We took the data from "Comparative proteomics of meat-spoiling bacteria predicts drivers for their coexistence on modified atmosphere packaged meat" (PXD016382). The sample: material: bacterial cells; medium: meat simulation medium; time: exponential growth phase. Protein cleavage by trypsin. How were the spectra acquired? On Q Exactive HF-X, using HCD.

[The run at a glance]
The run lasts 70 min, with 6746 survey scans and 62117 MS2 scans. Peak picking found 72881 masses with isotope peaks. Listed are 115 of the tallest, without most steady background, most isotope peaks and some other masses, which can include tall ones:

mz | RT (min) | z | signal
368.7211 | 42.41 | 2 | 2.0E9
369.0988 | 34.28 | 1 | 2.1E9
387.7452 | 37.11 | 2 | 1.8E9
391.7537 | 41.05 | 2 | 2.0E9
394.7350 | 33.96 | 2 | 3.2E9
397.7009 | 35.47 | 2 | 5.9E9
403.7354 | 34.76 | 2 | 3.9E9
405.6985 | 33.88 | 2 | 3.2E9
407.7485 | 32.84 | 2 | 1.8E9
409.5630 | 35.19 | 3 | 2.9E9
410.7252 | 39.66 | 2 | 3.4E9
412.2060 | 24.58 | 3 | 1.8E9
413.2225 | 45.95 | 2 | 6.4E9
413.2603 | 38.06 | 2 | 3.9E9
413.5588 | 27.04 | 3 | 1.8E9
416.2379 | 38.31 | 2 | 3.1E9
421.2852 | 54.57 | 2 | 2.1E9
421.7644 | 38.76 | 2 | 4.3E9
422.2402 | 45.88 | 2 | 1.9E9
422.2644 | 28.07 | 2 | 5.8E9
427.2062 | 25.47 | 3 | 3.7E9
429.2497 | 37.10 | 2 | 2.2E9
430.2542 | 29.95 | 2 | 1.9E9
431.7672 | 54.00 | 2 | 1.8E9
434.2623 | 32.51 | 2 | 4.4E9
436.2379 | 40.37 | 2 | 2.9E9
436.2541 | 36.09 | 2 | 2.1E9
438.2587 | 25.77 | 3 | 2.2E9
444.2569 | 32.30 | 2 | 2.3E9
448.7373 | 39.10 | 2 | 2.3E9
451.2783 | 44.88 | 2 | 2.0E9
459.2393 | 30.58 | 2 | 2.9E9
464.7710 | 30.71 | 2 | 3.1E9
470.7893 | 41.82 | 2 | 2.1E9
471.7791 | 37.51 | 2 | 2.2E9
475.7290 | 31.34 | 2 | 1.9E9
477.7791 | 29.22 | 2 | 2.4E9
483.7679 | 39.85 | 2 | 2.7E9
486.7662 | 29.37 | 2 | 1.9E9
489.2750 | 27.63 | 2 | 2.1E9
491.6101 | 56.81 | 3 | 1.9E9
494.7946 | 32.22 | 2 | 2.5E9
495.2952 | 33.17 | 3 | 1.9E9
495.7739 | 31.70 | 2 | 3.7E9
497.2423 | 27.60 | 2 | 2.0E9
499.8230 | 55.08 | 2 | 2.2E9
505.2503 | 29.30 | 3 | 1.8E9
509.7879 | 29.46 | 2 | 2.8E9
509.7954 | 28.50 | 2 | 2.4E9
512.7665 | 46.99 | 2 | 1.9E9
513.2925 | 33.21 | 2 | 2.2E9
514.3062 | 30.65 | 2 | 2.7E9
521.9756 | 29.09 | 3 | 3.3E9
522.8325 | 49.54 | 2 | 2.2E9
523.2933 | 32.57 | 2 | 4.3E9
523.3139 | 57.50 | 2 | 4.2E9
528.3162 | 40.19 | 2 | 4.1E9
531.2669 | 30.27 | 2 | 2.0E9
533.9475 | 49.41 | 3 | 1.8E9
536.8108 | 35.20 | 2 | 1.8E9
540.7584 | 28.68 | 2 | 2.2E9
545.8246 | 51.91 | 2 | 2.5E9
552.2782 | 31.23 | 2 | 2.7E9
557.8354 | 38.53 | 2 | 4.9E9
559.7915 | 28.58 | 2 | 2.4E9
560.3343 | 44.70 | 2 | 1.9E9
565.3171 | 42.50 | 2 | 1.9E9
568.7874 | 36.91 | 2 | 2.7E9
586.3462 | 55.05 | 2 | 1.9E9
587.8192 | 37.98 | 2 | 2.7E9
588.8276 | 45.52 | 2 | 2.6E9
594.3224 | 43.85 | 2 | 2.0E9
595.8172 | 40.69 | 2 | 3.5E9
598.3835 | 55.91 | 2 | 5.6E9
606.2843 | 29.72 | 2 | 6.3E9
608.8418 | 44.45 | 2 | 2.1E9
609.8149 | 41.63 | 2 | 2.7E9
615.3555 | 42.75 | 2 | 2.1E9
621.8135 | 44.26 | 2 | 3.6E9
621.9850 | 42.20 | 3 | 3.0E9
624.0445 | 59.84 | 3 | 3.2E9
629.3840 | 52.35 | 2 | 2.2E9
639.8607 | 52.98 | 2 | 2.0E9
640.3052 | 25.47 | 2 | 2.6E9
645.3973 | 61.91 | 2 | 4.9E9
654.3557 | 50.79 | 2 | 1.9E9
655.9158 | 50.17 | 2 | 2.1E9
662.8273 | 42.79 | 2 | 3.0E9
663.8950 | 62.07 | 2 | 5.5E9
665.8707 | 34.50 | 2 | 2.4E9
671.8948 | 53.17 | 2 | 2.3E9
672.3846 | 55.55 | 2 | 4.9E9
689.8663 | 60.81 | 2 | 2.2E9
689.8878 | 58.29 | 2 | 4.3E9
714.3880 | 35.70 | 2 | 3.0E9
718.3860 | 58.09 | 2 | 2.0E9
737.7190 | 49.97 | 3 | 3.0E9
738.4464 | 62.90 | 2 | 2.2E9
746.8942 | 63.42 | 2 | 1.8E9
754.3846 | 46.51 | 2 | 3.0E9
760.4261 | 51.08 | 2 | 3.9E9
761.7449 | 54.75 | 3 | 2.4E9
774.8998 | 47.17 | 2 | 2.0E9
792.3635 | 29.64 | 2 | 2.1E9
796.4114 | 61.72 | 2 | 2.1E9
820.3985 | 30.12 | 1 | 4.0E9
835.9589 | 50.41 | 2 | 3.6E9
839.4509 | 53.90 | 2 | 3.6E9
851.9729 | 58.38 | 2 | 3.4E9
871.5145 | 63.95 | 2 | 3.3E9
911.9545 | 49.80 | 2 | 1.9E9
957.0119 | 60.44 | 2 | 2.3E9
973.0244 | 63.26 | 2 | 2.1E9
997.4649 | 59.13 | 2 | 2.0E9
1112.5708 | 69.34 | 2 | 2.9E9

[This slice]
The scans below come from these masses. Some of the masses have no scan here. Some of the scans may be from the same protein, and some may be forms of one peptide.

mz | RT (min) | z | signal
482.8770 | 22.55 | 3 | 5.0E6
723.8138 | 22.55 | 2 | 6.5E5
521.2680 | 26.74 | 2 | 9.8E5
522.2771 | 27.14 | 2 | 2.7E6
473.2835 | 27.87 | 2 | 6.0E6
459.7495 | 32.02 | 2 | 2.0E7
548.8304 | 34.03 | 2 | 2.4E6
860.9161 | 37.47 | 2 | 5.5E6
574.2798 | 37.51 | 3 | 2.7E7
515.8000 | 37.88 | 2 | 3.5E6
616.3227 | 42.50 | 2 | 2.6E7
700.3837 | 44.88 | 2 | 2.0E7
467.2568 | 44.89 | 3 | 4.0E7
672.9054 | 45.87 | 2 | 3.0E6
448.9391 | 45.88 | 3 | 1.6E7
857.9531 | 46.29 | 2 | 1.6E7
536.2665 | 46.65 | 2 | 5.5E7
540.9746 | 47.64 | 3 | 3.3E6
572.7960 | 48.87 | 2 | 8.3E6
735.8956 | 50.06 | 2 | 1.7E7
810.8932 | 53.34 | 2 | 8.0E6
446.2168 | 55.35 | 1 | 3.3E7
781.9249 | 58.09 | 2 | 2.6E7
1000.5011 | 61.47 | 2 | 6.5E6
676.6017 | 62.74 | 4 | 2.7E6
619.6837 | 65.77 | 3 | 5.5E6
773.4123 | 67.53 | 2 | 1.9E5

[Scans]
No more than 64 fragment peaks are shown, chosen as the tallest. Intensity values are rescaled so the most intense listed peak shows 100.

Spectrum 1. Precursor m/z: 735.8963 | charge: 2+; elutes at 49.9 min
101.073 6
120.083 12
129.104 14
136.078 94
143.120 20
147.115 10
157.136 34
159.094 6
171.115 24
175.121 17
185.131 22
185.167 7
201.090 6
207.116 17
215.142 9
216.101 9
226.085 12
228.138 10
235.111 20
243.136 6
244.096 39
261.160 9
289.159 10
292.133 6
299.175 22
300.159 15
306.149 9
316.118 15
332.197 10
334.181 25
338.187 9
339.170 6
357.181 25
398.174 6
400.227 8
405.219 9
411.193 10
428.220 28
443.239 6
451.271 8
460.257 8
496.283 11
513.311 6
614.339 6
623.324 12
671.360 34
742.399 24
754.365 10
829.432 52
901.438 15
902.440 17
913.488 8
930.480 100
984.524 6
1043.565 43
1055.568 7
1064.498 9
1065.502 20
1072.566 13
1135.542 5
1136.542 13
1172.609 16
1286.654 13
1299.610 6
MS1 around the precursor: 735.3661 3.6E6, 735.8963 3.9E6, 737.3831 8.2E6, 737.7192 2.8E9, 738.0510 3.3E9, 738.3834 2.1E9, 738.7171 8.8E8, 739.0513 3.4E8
Peak identities:
- 175.121: y1 +R
- 338.187: y2 +Y
- 451.271: y3 +L
- 614.339: y4 +Y
- 671.360: y5 +G
- 742.399: y6 +A
- 829.432: y7 +S
- 930.480: y8 +T
- 1043.565: y9 +L
- 1172.609: y10 +E
- 1286.654: y11 +N
- 185.131: b2 +AL
- 299.175: b3 +N
- 428.220: b4 +E
- 411.193: b4-17
- 157.136: a2
- 400.227: a4
- 215.142: int LT
- 216.101: int SAG
- 226.085: int NE-18
- 228.138: int LN
- 243.136: int EL
- 244.096: int NE
- 292.133: int AGY
- 334.181: int GYL
- 339.170: int LNE-18
- 357.181: int LNE
- 405.219: int AGYL
- 136.078: Imm-Y
Best candidate: ALNELTSAGYLYR (99%)
Source protein: GntR family transcriptional regulator (CKN69_06450, A0A2R8A3E7)
Looks chimeric with: AEDVAAGFQIYASK/2 at m/z 735.38, with y1 147.115, b2 201.090, b3 316.118, y8 913.488, y9 984.524, y10 1055.568

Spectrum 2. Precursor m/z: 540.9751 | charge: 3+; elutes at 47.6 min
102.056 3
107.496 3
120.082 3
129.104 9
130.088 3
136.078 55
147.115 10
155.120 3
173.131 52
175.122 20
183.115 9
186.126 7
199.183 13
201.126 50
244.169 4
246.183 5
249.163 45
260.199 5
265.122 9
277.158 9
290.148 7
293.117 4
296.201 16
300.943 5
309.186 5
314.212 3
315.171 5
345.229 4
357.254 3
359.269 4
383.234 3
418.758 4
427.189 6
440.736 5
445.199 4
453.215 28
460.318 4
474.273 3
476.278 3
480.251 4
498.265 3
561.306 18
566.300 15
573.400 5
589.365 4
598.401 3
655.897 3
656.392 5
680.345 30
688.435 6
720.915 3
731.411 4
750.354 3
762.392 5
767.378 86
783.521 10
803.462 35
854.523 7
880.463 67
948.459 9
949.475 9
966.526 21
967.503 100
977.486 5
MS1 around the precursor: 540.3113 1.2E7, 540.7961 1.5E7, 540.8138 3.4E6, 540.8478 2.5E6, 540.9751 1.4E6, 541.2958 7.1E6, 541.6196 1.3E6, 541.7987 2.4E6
Peak identities:
- 147.115: y1 +K
- 260.199: y2 +I
- 476.278: y4 +SE
- 589.365: y5 +L
- 293.117: b2 +YE
- 129.104: y1-18
- 130.088: y1-17
- 655.897: y11-18(2+)
- 656.392: y11-17(2+)
- 720.915: y12-17(2+)
- 265.122: a2
- 102.056: Imm-E
- 136.078: Imm-Y
Best candidate: YEQIKQELLSEIK (90%)
Source protein: GntR family transcriptional regulator (CKN69_06450, A0A2R8A3E7)
Looks chimeric with: ISLSNLYDR/2 at m/z 540.80, with y1 175.122, b2 201.126, y2 290.148, b3 314.212, y3 453.215, y4 566.300, y5 680.345, y6 767.378, y7 880.463, y8 967.503

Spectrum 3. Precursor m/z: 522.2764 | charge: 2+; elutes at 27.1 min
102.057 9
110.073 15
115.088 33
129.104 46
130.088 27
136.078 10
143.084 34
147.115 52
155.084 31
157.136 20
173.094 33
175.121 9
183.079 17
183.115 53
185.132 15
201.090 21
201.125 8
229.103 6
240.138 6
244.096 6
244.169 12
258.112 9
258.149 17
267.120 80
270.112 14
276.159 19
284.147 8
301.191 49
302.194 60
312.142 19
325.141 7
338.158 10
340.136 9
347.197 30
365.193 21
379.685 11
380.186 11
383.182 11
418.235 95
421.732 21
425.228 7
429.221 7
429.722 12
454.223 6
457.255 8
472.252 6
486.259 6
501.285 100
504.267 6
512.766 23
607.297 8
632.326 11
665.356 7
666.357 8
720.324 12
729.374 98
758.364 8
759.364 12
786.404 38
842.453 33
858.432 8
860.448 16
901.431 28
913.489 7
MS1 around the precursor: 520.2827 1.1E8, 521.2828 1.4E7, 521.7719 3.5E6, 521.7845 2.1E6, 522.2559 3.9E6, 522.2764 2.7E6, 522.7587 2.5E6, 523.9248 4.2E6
Peak identities: no ion series assigned
Best candidate: unidentified

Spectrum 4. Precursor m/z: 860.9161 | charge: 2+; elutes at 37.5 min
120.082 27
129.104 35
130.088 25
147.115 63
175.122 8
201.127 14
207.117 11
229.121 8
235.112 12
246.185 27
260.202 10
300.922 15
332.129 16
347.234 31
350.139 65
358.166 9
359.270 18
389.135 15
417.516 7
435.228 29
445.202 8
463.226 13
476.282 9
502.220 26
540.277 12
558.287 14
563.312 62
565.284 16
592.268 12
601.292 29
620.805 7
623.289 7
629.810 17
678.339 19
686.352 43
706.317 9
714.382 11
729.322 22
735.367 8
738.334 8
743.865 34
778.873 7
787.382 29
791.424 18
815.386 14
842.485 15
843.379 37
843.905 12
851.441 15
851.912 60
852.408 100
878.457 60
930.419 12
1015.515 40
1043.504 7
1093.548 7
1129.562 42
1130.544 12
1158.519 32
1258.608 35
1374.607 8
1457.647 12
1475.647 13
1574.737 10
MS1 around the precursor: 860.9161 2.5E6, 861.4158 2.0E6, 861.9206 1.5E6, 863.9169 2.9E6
Peak identities:
- 147.115: y1 +K
- 246.185: y2 +V
- 347.234: y3 +T
- 476.282: y4 +E
- 563.312: y5 +S
- 678.339: y6 +D
- 791.424: y7 +L
- 878.457: y8 +S
- 1015.515: y9 +H
- 1129.562: y10 +N
- 565.284: y10(2+)
- 1258.608: y11 +E
- 629.810: y11(2+)
- 686.352: y12(2+) +I
- 743.865: y13(2+) +D
- 787.382: y14(2+) +S
- 235.112: b2 +FS
- 350.139: b3 +D
- 463.226: b4 +I
- 592.268: b5 +E
- 706.317: b6 +N
- 843.379: b7 +H
- 1043.504: b9 +SL
- 1158.519: b10 +D
- 1374.607: b12 +SE
- 1475.647: b13 +T
- 738.334: b13(2+)
- 129.104: y1-18
- 130.088: y1-17
- 620.805: y11-18(2+)
- 778.873: y14-17(2+)
- 332.129: b3-18
- 1457.647: b13-18
- 729.322: b13-18(2+)
- 207.117: a2
- 435.228: a4
- 851.912: prec-18(2+)
- 852.408: prec-17(2+)
- 201.127: int SL
- 229.121: int DI
- 358.166: int DIE
- 445.202: int SDIE
- 120.082: Imm-F
Best candidate: FSDIENHSLDSETVK (99%)
Source protein: GntR family transcriptional regulator (CKN69_06450, A0A2R8A3E7)

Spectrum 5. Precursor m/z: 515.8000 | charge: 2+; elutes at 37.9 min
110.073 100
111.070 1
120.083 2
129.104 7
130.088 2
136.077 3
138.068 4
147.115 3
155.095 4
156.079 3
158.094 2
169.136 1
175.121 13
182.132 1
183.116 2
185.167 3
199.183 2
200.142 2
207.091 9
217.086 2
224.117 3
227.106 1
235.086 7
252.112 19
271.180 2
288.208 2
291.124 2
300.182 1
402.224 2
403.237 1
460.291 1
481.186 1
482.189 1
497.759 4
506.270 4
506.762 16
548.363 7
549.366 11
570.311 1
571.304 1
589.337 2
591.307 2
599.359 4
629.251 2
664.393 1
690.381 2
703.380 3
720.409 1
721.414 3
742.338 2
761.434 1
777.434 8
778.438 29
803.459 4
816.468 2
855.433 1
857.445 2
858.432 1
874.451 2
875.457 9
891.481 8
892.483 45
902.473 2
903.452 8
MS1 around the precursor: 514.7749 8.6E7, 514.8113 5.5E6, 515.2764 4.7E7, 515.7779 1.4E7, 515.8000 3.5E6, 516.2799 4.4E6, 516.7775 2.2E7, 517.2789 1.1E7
Peak identities:
- 147.115: y1 +K
- 902.473: y8
- 571.304: b5
- 129.104: y1-18
- 130.088: y1-17
Best candidate: KELAEELAK (60%)
Source protein: Farnesyl diphosphate synthase (RAK27_06625, A0AAW9JRU1), if the peptide is right

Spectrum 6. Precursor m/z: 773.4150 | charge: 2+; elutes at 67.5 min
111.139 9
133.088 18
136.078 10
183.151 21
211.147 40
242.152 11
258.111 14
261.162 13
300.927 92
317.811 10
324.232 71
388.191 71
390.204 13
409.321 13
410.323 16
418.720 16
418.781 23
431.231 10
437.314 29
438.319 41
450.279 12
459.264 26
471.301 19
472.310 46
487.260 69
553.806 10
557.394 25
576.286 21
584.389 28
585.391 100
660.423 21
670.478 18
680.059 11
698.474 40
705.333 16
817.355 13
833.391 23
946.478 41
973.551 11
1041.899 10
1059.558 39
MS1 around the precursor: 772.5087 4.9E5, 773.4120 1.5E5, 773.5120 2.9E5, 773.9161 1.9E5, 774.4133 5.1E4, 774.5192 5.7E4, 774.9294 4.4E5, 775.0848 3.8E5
Peak identities:
- 390.204: y3 +NEK
- 576.286: y4 +W
- 705.333: y5 +E
- 833.391: y6 +Q
- 946.478: y7 +L
- 1059.558: y8 +L
- 388.191: b3 +(pyro)-QYL
- 487.260: b4 +V
- 459.264: a4
- 136.078: Imm-Y
Best candidate: (pyro)-QYLVLLQEWNEK (99%)
Source protein: Ribosomal RNA small subunit methyltransferase G (rsmG, A0A2R8A419)

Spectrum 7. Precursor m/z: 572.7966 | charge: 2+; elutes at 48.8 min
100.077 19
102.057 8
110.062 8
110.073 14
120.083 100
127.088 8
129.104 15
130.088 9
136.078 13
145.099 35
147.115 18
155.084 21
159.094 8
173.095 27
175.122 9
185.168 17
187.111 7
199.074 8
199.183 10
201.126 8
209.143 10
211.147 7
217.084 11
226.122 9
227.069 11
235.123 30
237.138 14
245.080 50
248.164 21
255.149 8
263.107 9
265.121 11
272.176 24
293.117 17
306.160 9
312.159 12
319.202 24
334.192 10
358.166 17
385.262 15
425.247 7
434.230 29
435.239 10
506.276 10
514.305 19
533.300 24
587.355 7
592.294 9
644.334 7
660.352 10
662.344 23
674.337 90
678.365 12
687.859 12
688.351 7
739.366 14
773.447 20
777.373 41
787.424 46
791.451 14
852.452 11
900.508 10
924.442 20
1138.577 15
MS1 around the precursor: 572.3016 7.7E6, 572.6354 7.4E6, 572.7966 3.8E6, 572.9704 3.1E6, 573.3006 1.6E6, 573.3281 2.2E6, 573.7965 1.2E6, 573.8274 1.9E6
Peak identities:
- 175.122: y1 +R
- 272.176: y2 +P
- 385.262: y3 +L
- 514.305: y4 +E
- 674.337: y5 +C(cam)
- 787.424: y6 +I
- 900.508: y7 +I
- 245.080: b2 +ED
- 358.166: b3 +I
- 255.149: y2-17
- 227.069: b2-18
- 102.057: a1
- 217.084: a2
Best candidate: EDIIC(cam)ELPR (99%)
Source protein: Ribosomal RNA small subunit methyltransferase G (rsmG, A0A2R8A419)
Looks chimeric with: ATAPHVTLFDEVDATK/3 at m/z 572.30, with y1 147.115, b2 173.095, y2 248.164, y3 319.202, y4 434.230, y5 533.300, y6 662.344, b7 678.365, y7 777.373, b8 791.451, y8 924.442, y10 1138.577

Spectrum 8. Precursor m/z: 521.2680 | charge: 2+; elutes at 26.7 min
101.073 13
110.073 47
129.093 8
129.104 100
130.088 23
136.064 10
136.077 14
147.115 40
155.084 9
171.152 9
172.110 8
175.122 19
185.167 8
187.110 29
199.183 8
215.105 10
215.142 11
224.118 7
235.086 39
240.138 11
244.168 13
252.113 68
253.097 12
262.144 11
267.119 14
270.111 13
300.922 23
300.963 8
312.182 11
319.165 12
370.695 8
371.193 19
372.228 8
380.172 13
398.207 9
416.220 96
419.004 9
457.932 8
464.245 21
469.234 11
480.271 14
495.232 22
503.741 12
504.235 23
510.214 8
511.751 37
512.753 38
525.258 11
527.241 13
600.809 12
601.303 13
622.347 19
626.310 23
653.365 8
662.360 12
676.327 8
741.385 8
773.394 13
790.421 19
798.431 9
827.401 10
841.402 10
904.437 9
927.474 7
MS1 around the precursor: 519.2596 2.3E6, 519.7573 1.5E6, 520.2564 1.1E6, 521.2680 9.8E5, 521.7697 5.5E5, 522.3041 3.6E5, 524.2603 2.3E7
Peak identities:
- 147.115: y1 +K
- 262.144: y2 +D
- 319.165: y3 +G
- 416.220: y4 +P
- 662.360: y6 +FV
- 790.421: y7 +Q
- 927.474: y8 +H
- 464.245: y8(2+)
- 252.113: b2 +NH
- 380.172: b3 +Q
- 527.241: b4 +F
- 626.310: b5 +V
- 129.104: y1-18
- 130.088: y1-17
- 398.207: y4-18
- 773.394: y7-17
- 235.086: b2-17
- 510.214: b4-17
- 224.118: a2
- 512.753: prec-17(2+)
- 155.084: int PG
- 270.111: int PGD
- 101.073: Imm-Q
- 110.073: Imm-H
Best candidate: NHQFVPGDK (99%)
Source protein: GntR family transcriptional regulator (CKN69_06450, A0A2R8A3E7)

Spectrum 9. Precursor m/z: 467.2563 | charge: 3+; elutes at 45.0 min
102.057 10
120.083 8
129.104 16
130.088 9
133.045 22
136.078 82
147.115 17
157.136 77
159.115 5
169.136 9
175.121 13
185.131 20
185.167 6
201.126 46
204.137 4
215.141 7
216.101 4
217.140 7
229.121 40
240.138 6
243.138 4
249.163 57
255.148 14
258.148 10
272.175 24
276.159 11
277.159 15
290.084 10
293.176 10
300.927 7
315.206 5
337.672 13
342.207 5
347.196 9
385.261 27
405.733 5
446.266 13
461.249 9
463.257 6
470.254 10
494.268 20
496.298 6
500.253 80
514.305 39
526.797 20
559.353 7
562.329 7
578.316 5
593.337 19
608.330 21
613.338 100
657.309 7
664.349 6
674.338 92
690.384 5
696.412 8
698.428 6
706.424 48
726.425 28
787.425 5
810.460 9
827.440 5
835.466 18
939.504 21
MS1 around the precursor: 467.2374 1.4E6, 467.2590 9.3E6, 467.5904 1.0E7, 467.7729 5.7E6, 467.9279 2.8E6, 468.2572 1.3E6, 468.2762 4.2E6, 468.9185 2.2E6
Compared with scan 7, this peptide measures about 255.17 Da heavier. Shared peaks include that scan's y1, y2, y3, y4, y5 and y6. Shifted by that mass: that scan's b2 to 500.253 (b4 here), b3 to 613.338 (b5 here).
Peak identities:
- 175.121: y1 +R
- 272.175: y2 +P
- 385.261: y3 +L
- 514.305: y4 +E
- 674.338: y5 +C(cam)
- 337.672: y5(2+)
- 787.425: y6 +I
- 500.253: b4
- 613.338: b5 +I
- 726.425: b6 +I
- 255.148: y2-17
- 496.298: y4-18
- 657.309: y5-17
- 698.428: a6
- 461.249: prec-18(3+)
- 342.207: int DII
- 102.057: Imm-E
- 133.045: Imm-C(cam)
Best candidate: VREDIIC(cam)ELPR (99%)
Source protein: Ribosomal RNA small subunit methyltransferase G (rsmG, A0A2R8A419)
Looks chimeric with: ALYIENHLGIEK/3 at m/z 467.27, with y1 147.115, b2 185.131, y2 276.159, y4 446.266, y5 559.353, y6 696.412, y7 810.460, y8 939.504

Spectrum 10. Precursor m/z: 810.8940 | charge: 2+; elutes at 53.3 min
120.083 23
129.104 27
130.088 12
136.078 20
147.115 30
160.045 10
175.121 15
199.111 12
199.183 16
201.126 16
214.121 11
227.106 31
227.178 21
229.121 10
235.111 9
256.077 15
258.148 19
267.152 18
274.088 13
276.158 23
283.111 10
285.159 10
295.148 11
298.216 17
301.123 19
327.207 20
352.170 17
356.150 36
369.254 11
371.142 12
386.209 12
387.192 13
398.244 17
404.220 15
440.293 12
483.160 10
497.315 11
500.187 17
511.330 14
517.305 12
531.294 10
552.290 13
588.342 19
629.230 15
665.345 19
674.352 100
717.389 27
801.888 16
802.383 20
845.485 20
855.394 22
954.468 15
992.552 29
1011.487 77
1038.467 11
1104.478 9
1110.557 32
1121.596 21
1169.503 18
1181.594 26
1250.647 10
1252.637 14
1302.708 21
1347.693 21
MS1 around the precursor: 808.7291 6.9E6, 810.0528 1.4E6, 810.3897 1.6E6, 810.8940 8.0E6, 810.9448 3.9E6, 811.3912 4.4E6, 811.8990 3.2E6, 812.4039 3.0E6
Peak identities:
- 147.115: y1 +K
- 276.158: y2 +E
- 404.220: y3 +Q
- 517.305: y4 +L
- 588.342: y5 +A
- 717.389: y6 +E
- 845.485: y7 +K
- 992.552: y8 +F
- 1121.596: y9 +E
- 1250.647: y10 +E
- 1347.693: y11 +P
- 674.352: y11(2+)
- 160.045: b1 +(fo)-M
- 274.088: b2 +N
- 371.142: b3 +P
- 500.187: b4 +E
- 629.230: b5 +E
- 1104.478: b9
- 129.104: y1-18
- 130.088: y1-17
- 258.148: y2-18
- 386.209: y3-18
- 387.192: y3-17
- 552.290: y9-18(2+)
- 665.345: y11-18(2+)
- 256.077: b2-18
- 483.160: b4-17
- 801.888: prec-18(2+)
- 802.383: prec-17(2+)
- 199.111: int PE-28
- 227.106: int PE
- 356.150: int PEE
- 120.083: Imm-F
Best candidate: (fo)-MNPEEFKEALQEK (90%)
Source protein: Ribosomal RNA small subunit methyltransferase G (rsmG, A0A2R8A419)

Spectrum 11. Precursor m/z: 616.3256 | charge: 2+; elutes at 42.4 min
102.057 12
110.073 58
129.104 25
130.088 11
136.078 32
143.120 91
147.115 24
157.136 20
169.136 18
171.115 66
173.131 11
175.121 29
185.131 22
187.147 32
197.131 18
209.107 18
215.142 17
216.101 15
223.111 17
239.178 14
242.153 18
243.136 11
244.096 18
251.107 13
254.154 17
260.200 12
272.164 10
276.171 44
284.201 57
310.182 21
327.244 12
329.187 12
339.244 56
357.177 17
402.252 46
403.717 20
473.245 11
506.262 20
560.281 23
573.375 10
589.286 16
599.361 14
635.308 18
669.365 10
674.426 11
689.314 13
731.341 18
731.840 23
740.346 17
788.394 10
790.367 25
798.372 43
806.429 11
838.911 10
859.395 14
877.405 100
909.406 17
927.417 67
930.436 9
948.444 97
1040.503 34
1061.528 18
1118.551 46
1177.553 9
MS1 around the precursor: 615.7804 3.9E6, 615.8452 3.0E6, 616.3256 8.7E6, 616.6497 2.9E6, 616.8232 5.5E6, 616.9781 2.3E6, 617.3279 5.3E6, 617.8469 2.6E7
Peak identities:
- 147.115: y1 +K
- 310.182: y2 +Y
- 473.245: y3 +Y
- 560.281: y4 +S
- 790.367: y6 +TE
- 877.405: y7 +S
- 948.444: y8 +A
- 1061.528: y9 +L
- 1118.551: y10 +G
- 171.115: b2 +LG
- 284.201: b3 +L
- 129.104: y1-18
- 130.088: y1-17
- 859.395: y7-18
- 930.436: y8-18
- 143.120: a2
- 242.153: int GLA
- 254.154: int LAS-18
- 272.164: int LAS
- 329.187: int GLAS
- 102.057: Imm-E
- 136.078: Imm-Y
Best candidate: LGLASTESYYK (99%)
Source protein: GntR family transcriptional regulator (CKN69_06450, A0A2R8A3E7)

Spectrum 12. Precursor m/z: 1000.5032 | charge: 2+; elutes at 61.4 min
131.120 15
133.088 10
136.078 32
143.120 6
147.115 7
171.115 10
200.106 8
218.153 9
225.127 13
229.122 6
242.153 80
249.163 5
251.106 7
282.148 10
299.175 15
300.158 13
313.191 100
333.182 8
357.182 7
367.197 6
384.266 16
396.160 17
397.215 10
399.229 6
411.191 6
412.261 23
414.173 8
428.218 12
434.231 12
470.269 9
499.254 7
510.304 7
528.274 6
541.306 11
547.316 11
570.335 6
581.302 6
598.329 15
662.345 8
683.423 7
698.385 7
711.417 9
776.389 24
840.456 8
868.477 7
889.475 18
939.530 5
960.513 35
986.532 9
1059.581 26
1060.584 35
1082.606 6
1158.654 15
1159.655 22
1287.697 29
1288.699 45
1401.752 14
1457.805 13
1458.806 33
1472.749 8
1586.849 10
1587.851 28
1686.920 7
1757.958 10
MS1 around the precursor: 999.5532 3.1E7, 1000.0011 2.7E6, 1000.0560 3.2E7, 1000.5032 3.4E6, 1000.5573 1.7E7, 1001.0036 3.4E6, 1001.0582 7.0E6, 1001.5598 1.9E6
Peak identities:
- 147.115: y1 +K
- 397.215: y3 +SY
- 510.304: y4 +L
- 986.532: y8
- 1472.749: y13
- 251.106: b2 +YS
- 414.173: b3 +Y
- 396.160: b3-18
- 136.078: Imm-Y
Best candidate: YSYLADNSVAEYILSYK via the M+1 peak (85%)
Source protein: GntR family transcriptional regulator (CKN69_06450, A0A2R8A3E7)

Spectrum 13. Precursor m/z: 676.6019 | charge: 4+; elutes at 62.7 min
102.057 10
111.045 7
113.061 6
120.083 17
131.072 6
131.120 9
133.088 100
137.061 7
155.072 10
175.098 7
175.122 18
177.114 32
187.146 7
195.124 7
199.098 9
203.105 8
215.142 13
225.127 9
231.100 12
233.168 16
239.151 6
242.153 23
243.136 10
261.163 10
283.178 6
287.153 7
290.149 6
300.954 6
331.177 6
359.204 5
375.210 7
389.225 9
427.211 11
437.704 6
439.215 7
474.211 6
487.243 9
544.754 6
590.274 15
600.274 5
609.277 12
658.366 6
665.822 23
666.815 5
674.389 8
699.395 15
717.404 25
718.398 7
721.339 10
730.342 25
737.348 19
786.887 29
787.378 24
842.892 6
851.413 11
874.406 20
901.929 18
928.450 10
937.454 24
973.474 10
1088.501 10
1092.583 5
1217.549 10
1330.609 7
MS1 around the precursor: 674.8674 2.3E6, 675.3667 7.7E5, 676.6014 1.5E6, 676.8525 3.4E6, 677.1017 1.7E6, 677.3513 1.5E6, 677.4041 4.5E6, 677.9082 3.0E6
Peak identities:
- 175.122: y1 +R
- 290.149: y2 +D
- 427.211: y3 +H
- 590.274: y4 +Y
- 737.348: y5 +F
- 874.406: y6 +H
- 437.704: y6(2+)
- 973.474: y7 +V
- 487.243: y7(2+)
- 1088.501: y8 +D
- 544.754: y8(2+)
- 1217.549: y9 +E
- 609.277: y9(2+)
- 665.822: y10(2+) +L
- 730.342: y11(2+) +E
- 786.887: y12(2+) +L
- 851.413: y13(2+) +E
- 901.929: y14(2+) +T
- 937.454: y15(2+) +A
- 242.153: b2 +IQ
- 389.225: b3 +F
- 717.404: b6 +LNT
- 600.274: y9-18(2+)
- 721.339: y11-18(2+)
- 842.892: y13-17(2+)
- 928.450: y15-18(2+)
- 225.127: b2-17
- 699.395: b6-18
- 187.146: int TL-28
- 203.105: int TE-28
- 215.142: int TL
- 231.100: int TE
- 233.168: int FL-28
- 243.136: int EL
- 261.163: int FL
- 375.210: int FLN
- 102.057: Imm-E
- 120.083: Imm-F
Best candidate: IQFLNTLATELELEDVHFYHDR (99%)
Source protein: Ribosomal RNA small subunit methyltransferase G (rsmG, A0A2R8A419)

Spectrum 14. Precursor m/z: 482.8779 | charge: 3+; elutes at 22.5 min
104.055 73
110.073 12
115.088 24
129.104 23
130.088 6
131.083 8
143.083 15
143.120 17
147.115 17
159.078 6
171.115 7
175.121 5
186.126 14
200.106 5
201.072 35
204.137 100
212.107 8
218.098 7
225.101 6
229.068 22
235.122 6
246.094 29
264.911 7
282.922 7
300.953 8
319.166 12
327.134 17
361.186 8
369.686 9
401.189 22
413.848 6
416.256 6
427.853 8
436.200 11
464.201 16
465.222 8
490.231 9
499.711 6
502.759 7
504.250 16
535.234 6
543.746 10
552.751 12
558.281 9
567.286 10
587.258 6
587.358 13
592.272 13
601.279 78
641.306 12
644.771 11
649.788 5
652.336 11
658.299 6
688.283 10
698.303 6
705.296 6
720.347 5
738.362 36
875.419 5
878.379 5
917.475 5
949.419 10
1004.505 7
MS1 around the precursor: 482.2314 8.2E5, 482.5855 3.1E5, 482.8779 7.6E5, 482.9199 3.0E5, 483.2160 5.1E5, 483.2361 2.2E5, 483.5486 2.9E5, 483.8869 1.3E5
Peak identities:
- 175.121: y1 +R
- 361.186: y3 +GE
- 490.231: y4 +E
- 878.379: y7 +EMQ
- 949.419: y8 +A
- 543.746: y9(2+) +H
- 587.258: y10(2+) +S
- 644.771: y11(2+) +N(deam)
- 688.283: y12(2+) +S
- 159.078: b2 +AS
- 535.234: y9-17(2+)
- 131.083: a2
- 104.055: Imm-M
- 110.073: Imm-H
Best candidate: ASN(deam)SHAEMQEGER (85%)
Source protein: Ribosomal RNA small subunit methyltransferase G (rsmG, A0A2R8A419)

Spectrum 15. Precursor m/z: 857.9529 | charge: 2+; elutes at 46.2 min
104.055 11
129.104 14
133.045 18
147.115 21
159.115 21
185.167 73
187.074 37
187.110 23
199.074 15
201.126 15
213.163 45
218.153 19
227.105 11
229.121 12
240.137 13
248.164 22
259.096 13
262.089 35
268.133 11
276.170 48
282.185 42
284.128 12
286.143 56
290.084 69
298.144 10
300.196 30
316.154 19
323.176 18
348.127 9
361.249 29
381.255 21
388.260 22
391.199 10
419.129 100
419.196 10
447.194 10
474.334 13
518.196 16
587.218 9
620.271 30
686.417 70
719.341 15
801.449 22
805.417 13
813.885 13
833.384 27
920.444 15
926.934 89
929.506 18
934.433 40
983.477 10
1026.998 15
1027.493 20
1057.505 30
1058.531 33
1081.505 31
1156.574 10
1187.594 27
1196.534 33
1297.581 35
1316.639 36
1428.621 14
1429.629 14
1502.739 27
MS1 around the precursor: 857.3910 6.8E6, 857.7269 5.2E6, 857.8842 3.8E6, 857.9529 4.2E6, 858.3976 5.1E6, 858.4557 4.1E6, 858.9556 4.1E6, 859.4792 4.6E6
Peak identities:
- 147.115: y1 +K
- 248.164: y2 +T
- 361.249: y3 +L
- 474.334: y4 +I
- 686.417: y6 +PD
- 801.449: y7 +D
- 929.506: y8 +Q
- 1187.594: y10 +EE
- 1316.639: y11 +E
- 1502.739: y13 +SV
- 213.163: b2 +VI
- 300.196: b3 +S
- 129.104: y1-18
- 282.185: b3-18
- 381.255: b4-18
- 185.167: a2
- 298.144: int SVE-18
- 316.154: int SVE
Best candidate: VISVEEEQDPDILTK (99%)
Source protein: GntR family transcriptional regulator (CKN69_06450, A0A2R8A3E7)
Looks chimeric with: EGVMTDFTNVNDDTR/2 at m/z 857.39, with b2 187.074, y2 276.170, b3 286.143, y3 391.199, y5 620.271, y6 719.341, y7 833.384, y8 934.433, y9 1081.505, y10 1196.534, y11 1297.581, y12 1428.621

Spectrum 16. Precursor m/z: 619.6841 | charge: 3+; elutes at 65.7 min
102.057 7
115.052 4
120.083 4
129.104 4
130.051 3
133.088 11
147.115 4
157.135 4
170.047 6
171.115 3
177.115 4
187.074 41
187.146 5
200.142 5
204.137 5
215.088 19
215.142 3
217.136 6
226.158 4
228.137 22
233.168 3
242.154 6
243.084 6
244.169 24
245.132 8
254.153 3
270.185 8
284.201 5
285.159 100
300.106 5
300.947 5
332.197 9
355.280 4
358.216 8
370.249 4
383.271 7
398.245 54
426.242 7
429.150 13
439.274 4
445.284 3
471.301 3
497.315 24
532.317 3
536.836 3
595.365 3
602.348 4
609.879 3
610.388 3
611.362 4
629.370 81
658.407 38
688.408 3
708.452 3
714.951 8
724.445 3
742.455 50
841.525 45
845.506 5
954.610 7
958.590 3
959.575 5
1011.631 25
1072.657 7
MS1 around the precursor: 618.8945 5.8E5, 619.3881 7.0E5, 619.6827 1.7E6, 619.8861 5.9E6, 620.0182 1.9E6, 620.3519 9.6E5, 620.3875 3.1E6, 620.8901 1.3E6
Peak identities:
- 147.115: y1 +K
- 244.169: y2 +P
- 595.365: y5 +THL
- 708.452: y6 +I
- 845.506: y7 +H
- 958.590: y8 +L
- 609.879: y10(2+) +FL
- 658.407: y11(2+) +P
- 714.951: y12(2+) +I
- 243.084: b2 +C(pyrocam)V
- 300.106: b3 +G
- 429.150: b4 +E
- 129.104: y1-18
- 226.158: y2-18
- 215.088: a2
- 102.057: Imm-E
- 120.083: Imm-F
Best candidate: C(pyrocam)VGEIPFLLHITHLPK (75%)
Source protein: GntR family transcriptional regulator (CKN69_06450, A0A2R8A3E7), if the peptide is right

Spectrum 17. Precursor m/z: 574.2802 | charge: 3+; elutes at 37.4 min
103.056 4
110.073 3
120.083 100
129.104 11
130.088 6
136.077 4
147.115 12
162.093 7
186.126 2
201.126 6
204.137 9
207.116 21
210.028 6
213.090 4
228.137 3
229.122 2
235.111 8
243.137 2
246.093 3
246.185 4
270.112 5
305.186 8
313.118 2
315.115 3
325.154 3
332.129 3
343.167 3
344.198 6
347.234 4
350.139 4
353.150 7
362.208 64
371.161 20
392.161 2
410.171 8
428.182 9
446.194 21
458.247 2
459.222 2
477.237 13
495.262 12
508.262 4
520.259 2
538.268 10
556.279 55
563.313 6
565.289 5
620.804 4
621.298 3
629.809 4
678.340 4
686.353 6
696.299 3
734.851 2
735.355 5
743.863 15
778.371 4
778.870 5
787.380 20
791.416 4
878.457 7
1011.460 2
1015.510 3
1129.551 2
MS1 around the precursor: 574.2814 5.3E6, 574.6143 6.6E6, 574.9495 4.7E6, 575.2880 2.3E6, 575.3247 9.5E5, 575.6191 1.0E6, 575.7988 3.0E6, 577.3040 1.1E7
The same neutral mass as scan 4, in a different charge state and at about the same time. The peaks in common include scan 4's y6, y8, y9, y10(2+), y11(2+), y12(2+), y13(2+) and y14(2+).
Peak identities:
- 147.115: y1 +K
- 246.185: y2 +V
- 347.234: y3 +T
- 563.313: y5 +SE
- 678.340: y6 +D
- 878.457: y8 +SL
- 1015.510: y9 +H
- 508.262: y9(2+)
- 565.289: y10(2+) +N
- 629.809: y11(2+) +E
- 686.353: y12(2+) +I
- 743.863: y13(2+) +D
- 787.380: y14(2+) +S
- 235.111: b2 +FS
- 350.139: b3 +D
- 129.104: y1-18
- 130.088: y1-17
- 556.279: y10-18(2+)
- 620.804: y11-18(2+)
- 621.298: y11-17(2+)
- 734.851: y13-18(2+)
- 735.355: y13-17(2+)
- 778.371: y14-18(2+)
- 778.870: y14-17(2+)
- 332.129: b3-18
- 207.116: a2
- 201.126: int SL
- 229.122: int DI
- 243.137: int IE
- 110.073: Imm-H
- 120.083: Imm-F
Best candidate: FSDIENHSLDSETVK (99%)
Source protein: GntR family transcriptional regulator (CKN69_06450, A0A2R8A3E7)

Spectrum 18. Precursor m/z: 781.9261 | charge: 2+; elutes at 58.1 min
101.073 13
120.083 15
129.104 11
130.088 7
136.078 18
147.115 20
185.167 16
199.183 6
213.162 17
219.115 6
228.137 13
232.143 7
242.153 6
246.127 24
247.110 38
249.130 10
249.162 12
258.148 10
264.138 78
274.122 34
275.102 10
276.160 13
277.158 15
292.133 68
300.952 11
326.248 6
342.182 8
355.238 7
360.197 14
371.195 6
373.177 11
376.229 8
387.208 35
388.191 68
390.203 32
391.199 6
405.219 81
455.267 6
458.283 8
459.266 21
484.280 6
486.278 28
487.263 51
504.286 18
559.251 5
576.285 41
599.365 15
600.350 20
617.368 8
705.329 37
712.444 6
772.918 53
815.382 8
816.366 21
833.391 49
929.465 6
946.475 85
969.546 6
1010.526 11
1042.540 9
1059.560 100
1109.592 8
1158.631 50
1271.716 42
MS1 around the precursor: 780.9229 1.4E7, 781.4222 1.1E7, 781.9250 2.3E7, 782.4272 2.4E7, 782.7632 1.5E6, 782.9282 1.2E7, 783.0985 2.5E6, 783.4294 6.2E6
Compared with scan 6, this peptide measures about 17.02 Da heavier. Shared peaks include scan 6's y3, y4, y5, y6, y7 and y8. Shifted by that mass: that scan's b3 to 405.219, b4 to 504.286.
Peak identities:
- 147.115: y1 +K
- 276.160: y2 +E
- 390.203: y3 +N
- 576.285: y4 +W
- 705.329: y5 +E
- 833.391: y6 +Q
- 946.475: y7 +L
- 1059.560: y8 +L
- 1158.631: y9 +V
- 1271.716: y10 +L
- 292.133: b2 +QY
- 405.219: b3 +L
- 504.286: b4 +V
- 617.368: b5 +L
- 129.104: y1-18
- 130.088: y1-17
- 258.148: y2-18
- 373.177: y3-17
- 815.382: y6-18
- 816.366: y6-17
- 1042.540: y8-17
- 274.122: b2-18
- 387.208: b3-18
- 388.191: b3-17
- 486.278: b4-18
- 487.263: b4-17
- 599.365: b5-18
- 600.350: b5-17
- 712.444: b6-18
- 969.546: b8-18
- 101.073: a1
- 264.138: a2
- 772.918: prec-18(2+)
- 185.167: int LV-28
- 213.162: int LV
- 242.153: int LQ
- 249.162: int YL-28
- 277.158: int YL
- 326.248: int LVL
- 355.238: int LLQ
- 371.195: int LQE
- 376.229: int YLV
- 484.280: int LLQE
- 136.078: Imm-Y
Best candidate: QYLVLLQEWNEK (99%)
Source protein: Ribosomal RNA small subunit methyltransferase G (rsmG, A0A2R8A419)
Looks chimeric with: NLNIVHLIWNDGR/2 at m/z 782.44, with b2 228.137, y2 232.143, b3 342.182, b4 455.267, y8 1010.526, y9 1109.592

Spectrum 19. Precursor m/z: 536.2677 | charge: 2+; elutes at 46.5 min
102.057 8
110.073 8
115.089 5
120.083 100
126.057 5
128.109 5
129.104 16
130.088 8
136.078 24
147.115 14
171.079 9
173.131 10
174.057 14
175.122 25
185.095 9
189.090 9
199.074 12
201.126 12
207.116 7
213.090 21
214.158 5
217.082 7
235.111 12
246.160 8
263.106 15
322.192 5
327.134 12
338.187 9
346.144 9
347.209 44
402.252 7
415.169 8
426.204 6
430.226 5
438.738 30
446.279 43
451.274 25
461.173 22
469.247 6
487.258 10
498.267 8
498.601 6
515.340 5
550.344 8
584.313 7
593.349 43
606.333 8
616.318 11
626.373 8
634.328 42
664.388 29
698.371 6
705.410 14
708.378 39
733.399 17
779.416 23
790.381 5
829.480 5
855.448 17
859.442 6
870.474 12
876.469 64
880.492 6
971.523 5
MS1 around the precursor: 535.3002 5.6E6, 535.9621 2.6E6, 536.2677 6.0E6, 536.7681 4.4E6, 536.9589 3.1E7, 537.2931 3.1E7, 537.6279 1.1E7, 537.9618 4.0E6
Peak identities:
- 175.122: y1 +R
- 246.160: y2 +A
- 347.209: y3 +T
- 446.279: y4 +V
- 593.349: y5 +F
- 708.378: y6 +D
- 855.448: y7 +F
- 217.082: b2 +ES
- 199.074: b2-18
- 346.144: b3-18
- 461.173: b4-18
- 102.057: a1
- 189.090: a2
- 120.083: Imm-F
Best candidate: ESFDFVTAR (99%)
Source protein: Ribosomal RNA small subunit methyltransferase G (rsmG, A0A2R8A419)

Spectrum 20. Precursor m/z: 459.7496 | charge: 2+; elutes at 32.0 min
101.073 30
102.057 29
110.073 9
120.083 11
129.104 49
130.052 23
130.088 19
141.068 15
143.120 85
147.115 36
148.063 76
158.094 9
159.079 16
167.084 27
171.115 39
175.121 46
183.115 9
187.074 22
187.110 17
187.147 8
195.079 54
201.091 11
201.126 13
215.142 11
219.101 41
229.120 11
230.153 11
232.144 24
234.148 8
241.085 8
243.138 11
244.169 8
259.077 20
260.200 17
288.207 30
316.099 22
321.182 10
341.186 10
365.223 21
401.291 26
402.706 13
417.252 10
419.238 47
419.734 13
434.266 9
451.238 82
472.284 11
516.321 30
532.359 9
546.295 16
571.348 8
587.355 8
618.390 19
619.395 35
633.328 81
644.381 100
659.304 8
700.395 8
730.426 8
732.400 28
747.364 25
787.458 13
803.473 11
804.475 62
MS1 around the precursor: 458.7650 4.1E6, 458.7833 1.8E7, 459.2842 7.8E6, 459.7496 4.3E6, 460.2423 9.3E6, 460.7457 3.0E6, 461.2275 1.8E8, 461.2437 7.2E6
Peak identities:
- 148.063: y1 +E
- 219.101: y2 +A
- 230.153: b2 +TK
- 472.284: b4 +IE
- 571.348: b5 +V
- 700.395: b6 +E
- 130.052: y1-18
- 201.091: y2-18
- 451.238: prec-17(2+)
- 102.057: Imm-E
Best candidate: TKIEVEAE (98%)
Source protein: GntR family transcriptional regulator (CKN69_06450, A0A2R8A3E7)

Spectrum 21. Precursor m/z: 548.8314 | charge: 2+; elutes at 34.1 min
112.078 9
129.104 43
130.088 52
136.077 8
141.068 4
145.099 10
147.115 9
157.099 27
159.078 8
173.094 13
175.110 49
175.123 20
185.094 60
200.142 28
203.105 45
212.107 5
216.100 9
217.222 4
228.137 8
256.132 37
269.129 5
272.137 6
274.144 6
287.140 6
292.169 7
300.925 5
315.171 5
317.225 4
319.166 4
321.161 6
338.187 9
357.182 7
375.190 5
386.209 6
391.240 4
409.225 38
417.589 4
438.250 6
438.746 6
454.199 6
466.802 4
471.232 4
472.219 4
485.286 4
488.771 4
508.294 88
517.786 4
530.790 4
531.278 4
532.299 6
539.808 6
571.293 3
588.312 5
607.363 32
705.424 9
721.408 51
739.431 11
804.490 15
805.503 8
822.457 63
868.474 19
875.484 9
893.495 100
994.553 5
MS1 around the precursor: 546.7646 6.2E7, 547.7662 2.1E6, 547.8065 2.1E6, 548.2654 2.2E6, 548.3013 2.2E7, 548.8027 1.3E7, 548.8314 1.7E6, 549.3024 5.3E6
Peak identities:
- 147.115: y1 +K
- 317.225: y3 +AV
- 705.424: y7
- 804.490: y8 +V
- 466.802: y9(2+) +K
- 292.169: b2 +YK
- 391.240: b3 +V
- 129.104: y1-18
- 130.088: y1-17
- 136.077: Imm-Y
Best candidate: YKVSSITAVK via the M+1 peak (35%)
Source protein: GntR family transcriptional regulator (CKN69_06450, A0A2R8A3E7), if the peptide is right

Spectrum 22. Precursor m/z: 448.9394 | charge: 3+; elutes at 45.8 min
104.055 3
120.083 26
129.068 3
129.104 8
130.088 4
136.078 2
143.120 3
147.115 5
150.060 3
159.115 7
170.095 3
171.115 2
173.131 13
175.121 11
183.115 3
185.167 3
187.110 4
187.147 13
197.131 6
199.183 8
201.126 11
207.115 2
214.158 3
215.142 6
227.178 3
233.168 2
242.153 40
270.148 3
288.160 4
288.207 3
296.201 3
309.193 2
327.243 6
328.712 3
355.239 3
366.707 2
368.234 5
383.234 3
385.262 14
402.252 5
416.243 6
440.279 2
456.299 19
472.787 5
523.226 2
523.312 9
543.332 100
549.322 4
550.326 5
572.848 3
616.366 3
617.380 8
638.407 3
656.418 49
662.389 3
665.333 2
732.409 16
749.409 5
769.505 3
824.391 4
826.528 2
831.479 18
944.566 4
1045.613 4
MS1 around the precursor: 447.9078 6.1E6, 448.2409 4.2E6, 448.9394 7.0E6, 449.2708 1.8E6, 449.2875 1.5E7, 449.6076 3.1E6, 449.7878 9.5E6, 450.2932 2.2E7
Peak identities:
- 175.121: y1 +R
- 617.380: y5
- 309.193: y5(2+)
- 732.409: y6 +D
- 366.707: y6(2+)
- 831.479: y7 +V
- 416.243: y7(2+)
- 944.566: y8 +I
- 472.787: y8(2+)
- 1045.613: y9 +T
- 523.312: y9(2+)
- 572.848: y10(2+) +V
- 616.366: y11(2+) +S
- 201.126: b2 +LS
- 183.115: b2-18
- 383.234: b4-18
- 173.131: a2
- 270.148: int SVT-18
- 288.160: int SVT
Best candidate: LSVTIVDSLNKR (99%)
Source protein: Ribosomal RNA small subunit methyltransferase G (rsmG, A0A2R8A419)
Looks chimeric with: AGLLSAPLR/2 at m/z 449.29, with b2 129.068, b3 242.153, y2 288.207, b4 355.239, y3 385.262, y4 456.299, y5 543.332, y6 656.418, y7 769.505, y8 826.528

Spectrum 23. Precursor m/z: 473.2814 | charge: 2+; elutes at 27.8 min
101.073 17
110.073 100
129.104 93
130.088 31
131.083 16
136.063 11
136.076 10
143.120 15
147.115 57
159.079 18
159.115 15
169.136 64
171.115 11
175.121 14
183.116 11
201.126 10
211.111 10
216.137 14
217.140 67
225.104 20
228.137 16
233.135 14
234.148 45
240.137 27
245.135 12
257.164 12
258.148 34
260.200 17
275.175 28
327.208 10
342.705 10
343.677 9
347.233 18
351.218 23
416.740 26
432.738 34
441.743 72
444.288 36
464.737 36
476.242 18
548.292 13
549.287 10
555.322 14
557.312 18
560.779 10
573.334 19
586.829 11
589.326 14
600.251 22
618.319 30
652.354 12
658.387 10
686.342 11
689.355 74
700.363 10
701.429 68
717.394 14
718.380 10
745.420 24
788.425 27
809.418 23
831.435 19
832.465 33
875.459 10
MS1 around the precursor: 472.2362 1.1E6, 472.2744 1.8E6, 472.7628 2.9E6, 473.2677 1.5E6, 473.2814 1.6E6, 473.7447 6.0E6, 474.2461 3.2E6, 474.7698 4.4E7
Peak identities:
- 147.115: y1 +K
- 234.148: y2 +S
- 347.233: y3 +I
- 444.288: y4 +P
- 573.334: y5 +E
- 701.429: y6 +K
- 351.218: y6(2+)
- 832.465: y7 +M
- 416.740: y7(2+)
- 245.135: b2 +LM
- 129.104: y1-18
- 130.088: y1-17
- 216.137: y2-18
- 555.322: y5-18
- 342.705: y6-17(2+)
- 217.140: a2
Best candidate: LMKEPISK (99%)
Source protein: GntR family transcriptional regulator (CKN69_06450, A0A2R8A3E7)
Looks chimeric with: ASVANEDIK/2 at m/z 473.75, with b2 159.079, b3 258.148, y2 260.200, y5 618.319, y6 689.355, y7 788.425, y8 875.459

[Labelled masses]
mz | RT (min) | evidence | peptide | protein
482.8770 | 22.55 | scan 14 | ASN(deam)SHAEMQEGER | rsmG
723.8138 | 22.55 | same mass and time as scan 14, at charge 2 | ASN(deam)SHAEMQEGER | rsmG
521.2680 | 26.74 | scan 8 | NHQFVPGDK | GntR family transcriptional regulator (A0A2R8A3E7)
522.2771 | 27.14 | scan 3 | unknown | -
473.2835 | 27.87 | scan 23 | LMKEPISK | GntR family transcriptional regulator (A0A2R8A3E7)
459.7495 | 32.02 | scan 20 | TKIEVEAE | GntR family transcriptional regulator (A0A2R8A3E7)
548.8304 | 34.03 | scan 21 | YKVSSITAVK via the M+1 peak (only a guess) | GntR family transcriptional regulator (A0A2R8A3E7), if the peptide is right
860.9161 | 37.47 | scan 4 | FSDIENHSLDSETVK | GntR family transcriptional regulator (A0A2R8A3E7)
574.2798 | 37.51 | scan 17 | FSDIENHSLDSETVK | GntR family transcriptional regulator (A0A2R8A3E7)
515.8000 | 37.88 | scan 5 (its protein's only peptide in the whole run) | KELAEELAK (uncertain) | Farnesyl diphosphate synthase (A0AAW9JRU1), if the peptide is right (rests on one peptide)
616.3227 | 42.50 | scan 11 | LGLASTESYYK | GntR family transcriptional regulator (A0A2R8A3E7)
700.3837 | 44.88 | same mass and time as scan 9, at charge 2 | VREDIIC(cam)ELPR | rsmG
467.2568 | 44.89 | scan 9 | VREDIIC(cam)ELPR | rsmG
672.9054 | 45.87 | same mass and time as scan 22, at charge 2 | LSVTIVDSLNKR | rsmG
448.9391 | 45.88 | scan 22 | LSVTIVDSLNKR | rsmG
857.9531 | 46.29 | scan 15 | VISVEEEQDPDILTK | GntR family transcriptional regulator (A0A2R8A3E7)
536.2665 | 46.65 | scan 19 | ESFDFVTAR | rsmG
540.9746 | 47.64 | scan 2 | YEQIKQELLSEIK | GntR family transcriptional regulator (A0A2R8A3E7)
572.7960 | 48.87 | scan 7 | EDIIC(cam)ELPR | rsmG
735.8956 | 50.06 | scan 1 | ALNELTSAGYLYR | GntR family transcriptional regulator (A0A2R8A3E7)
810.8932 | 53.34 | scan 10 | (fo)-MNPEEFKEALQEK | rsmG
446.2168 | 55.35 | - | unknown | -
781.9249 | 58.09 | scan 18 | QYLVLLQEWNEK | rsmG
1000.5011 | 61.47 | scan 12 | YSYLADNSVAEYILSYK via the M+1 peak | GntR family transcriptional regulator (A0A2R8A3E7)
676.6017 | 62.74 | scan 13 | IQFLNTLATELELEDVHFYHDR | rsmG
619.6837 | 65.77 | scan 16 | C(pyrocam)VGEIPFLLHITHLPK (uncertain) | GntR family transcriptional regulator (A0A2R8A3E7), if the peptide is right
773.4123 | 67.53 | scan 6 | (pyro)-QYLVLLQEWNEK | rsmG

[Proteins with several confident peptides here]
- Scans 1, 2, 4, 8, 11, 12, 15, 17, 20 and 23: 9 peptides of GntR family transcriptional regulator (CKN69_06450, A0A2R8A3E7). These scans cover residues 5-26, 47-59, 78-118, 141-148, 205-221 and 228-235 of its 235 residues. Scans 16 and 21 may belong here too.
- Scans 6, 7, 9, 10, 13, 14, 18, 19 and 22: 8 peptides of Ribosomal RNA small subunit methyltransferase G (rsmG, A0A2R8A419). These scans cover residues 1-13, 27-38, 95-128, 140-148, 175-187 and 196-206 of its 238 residues.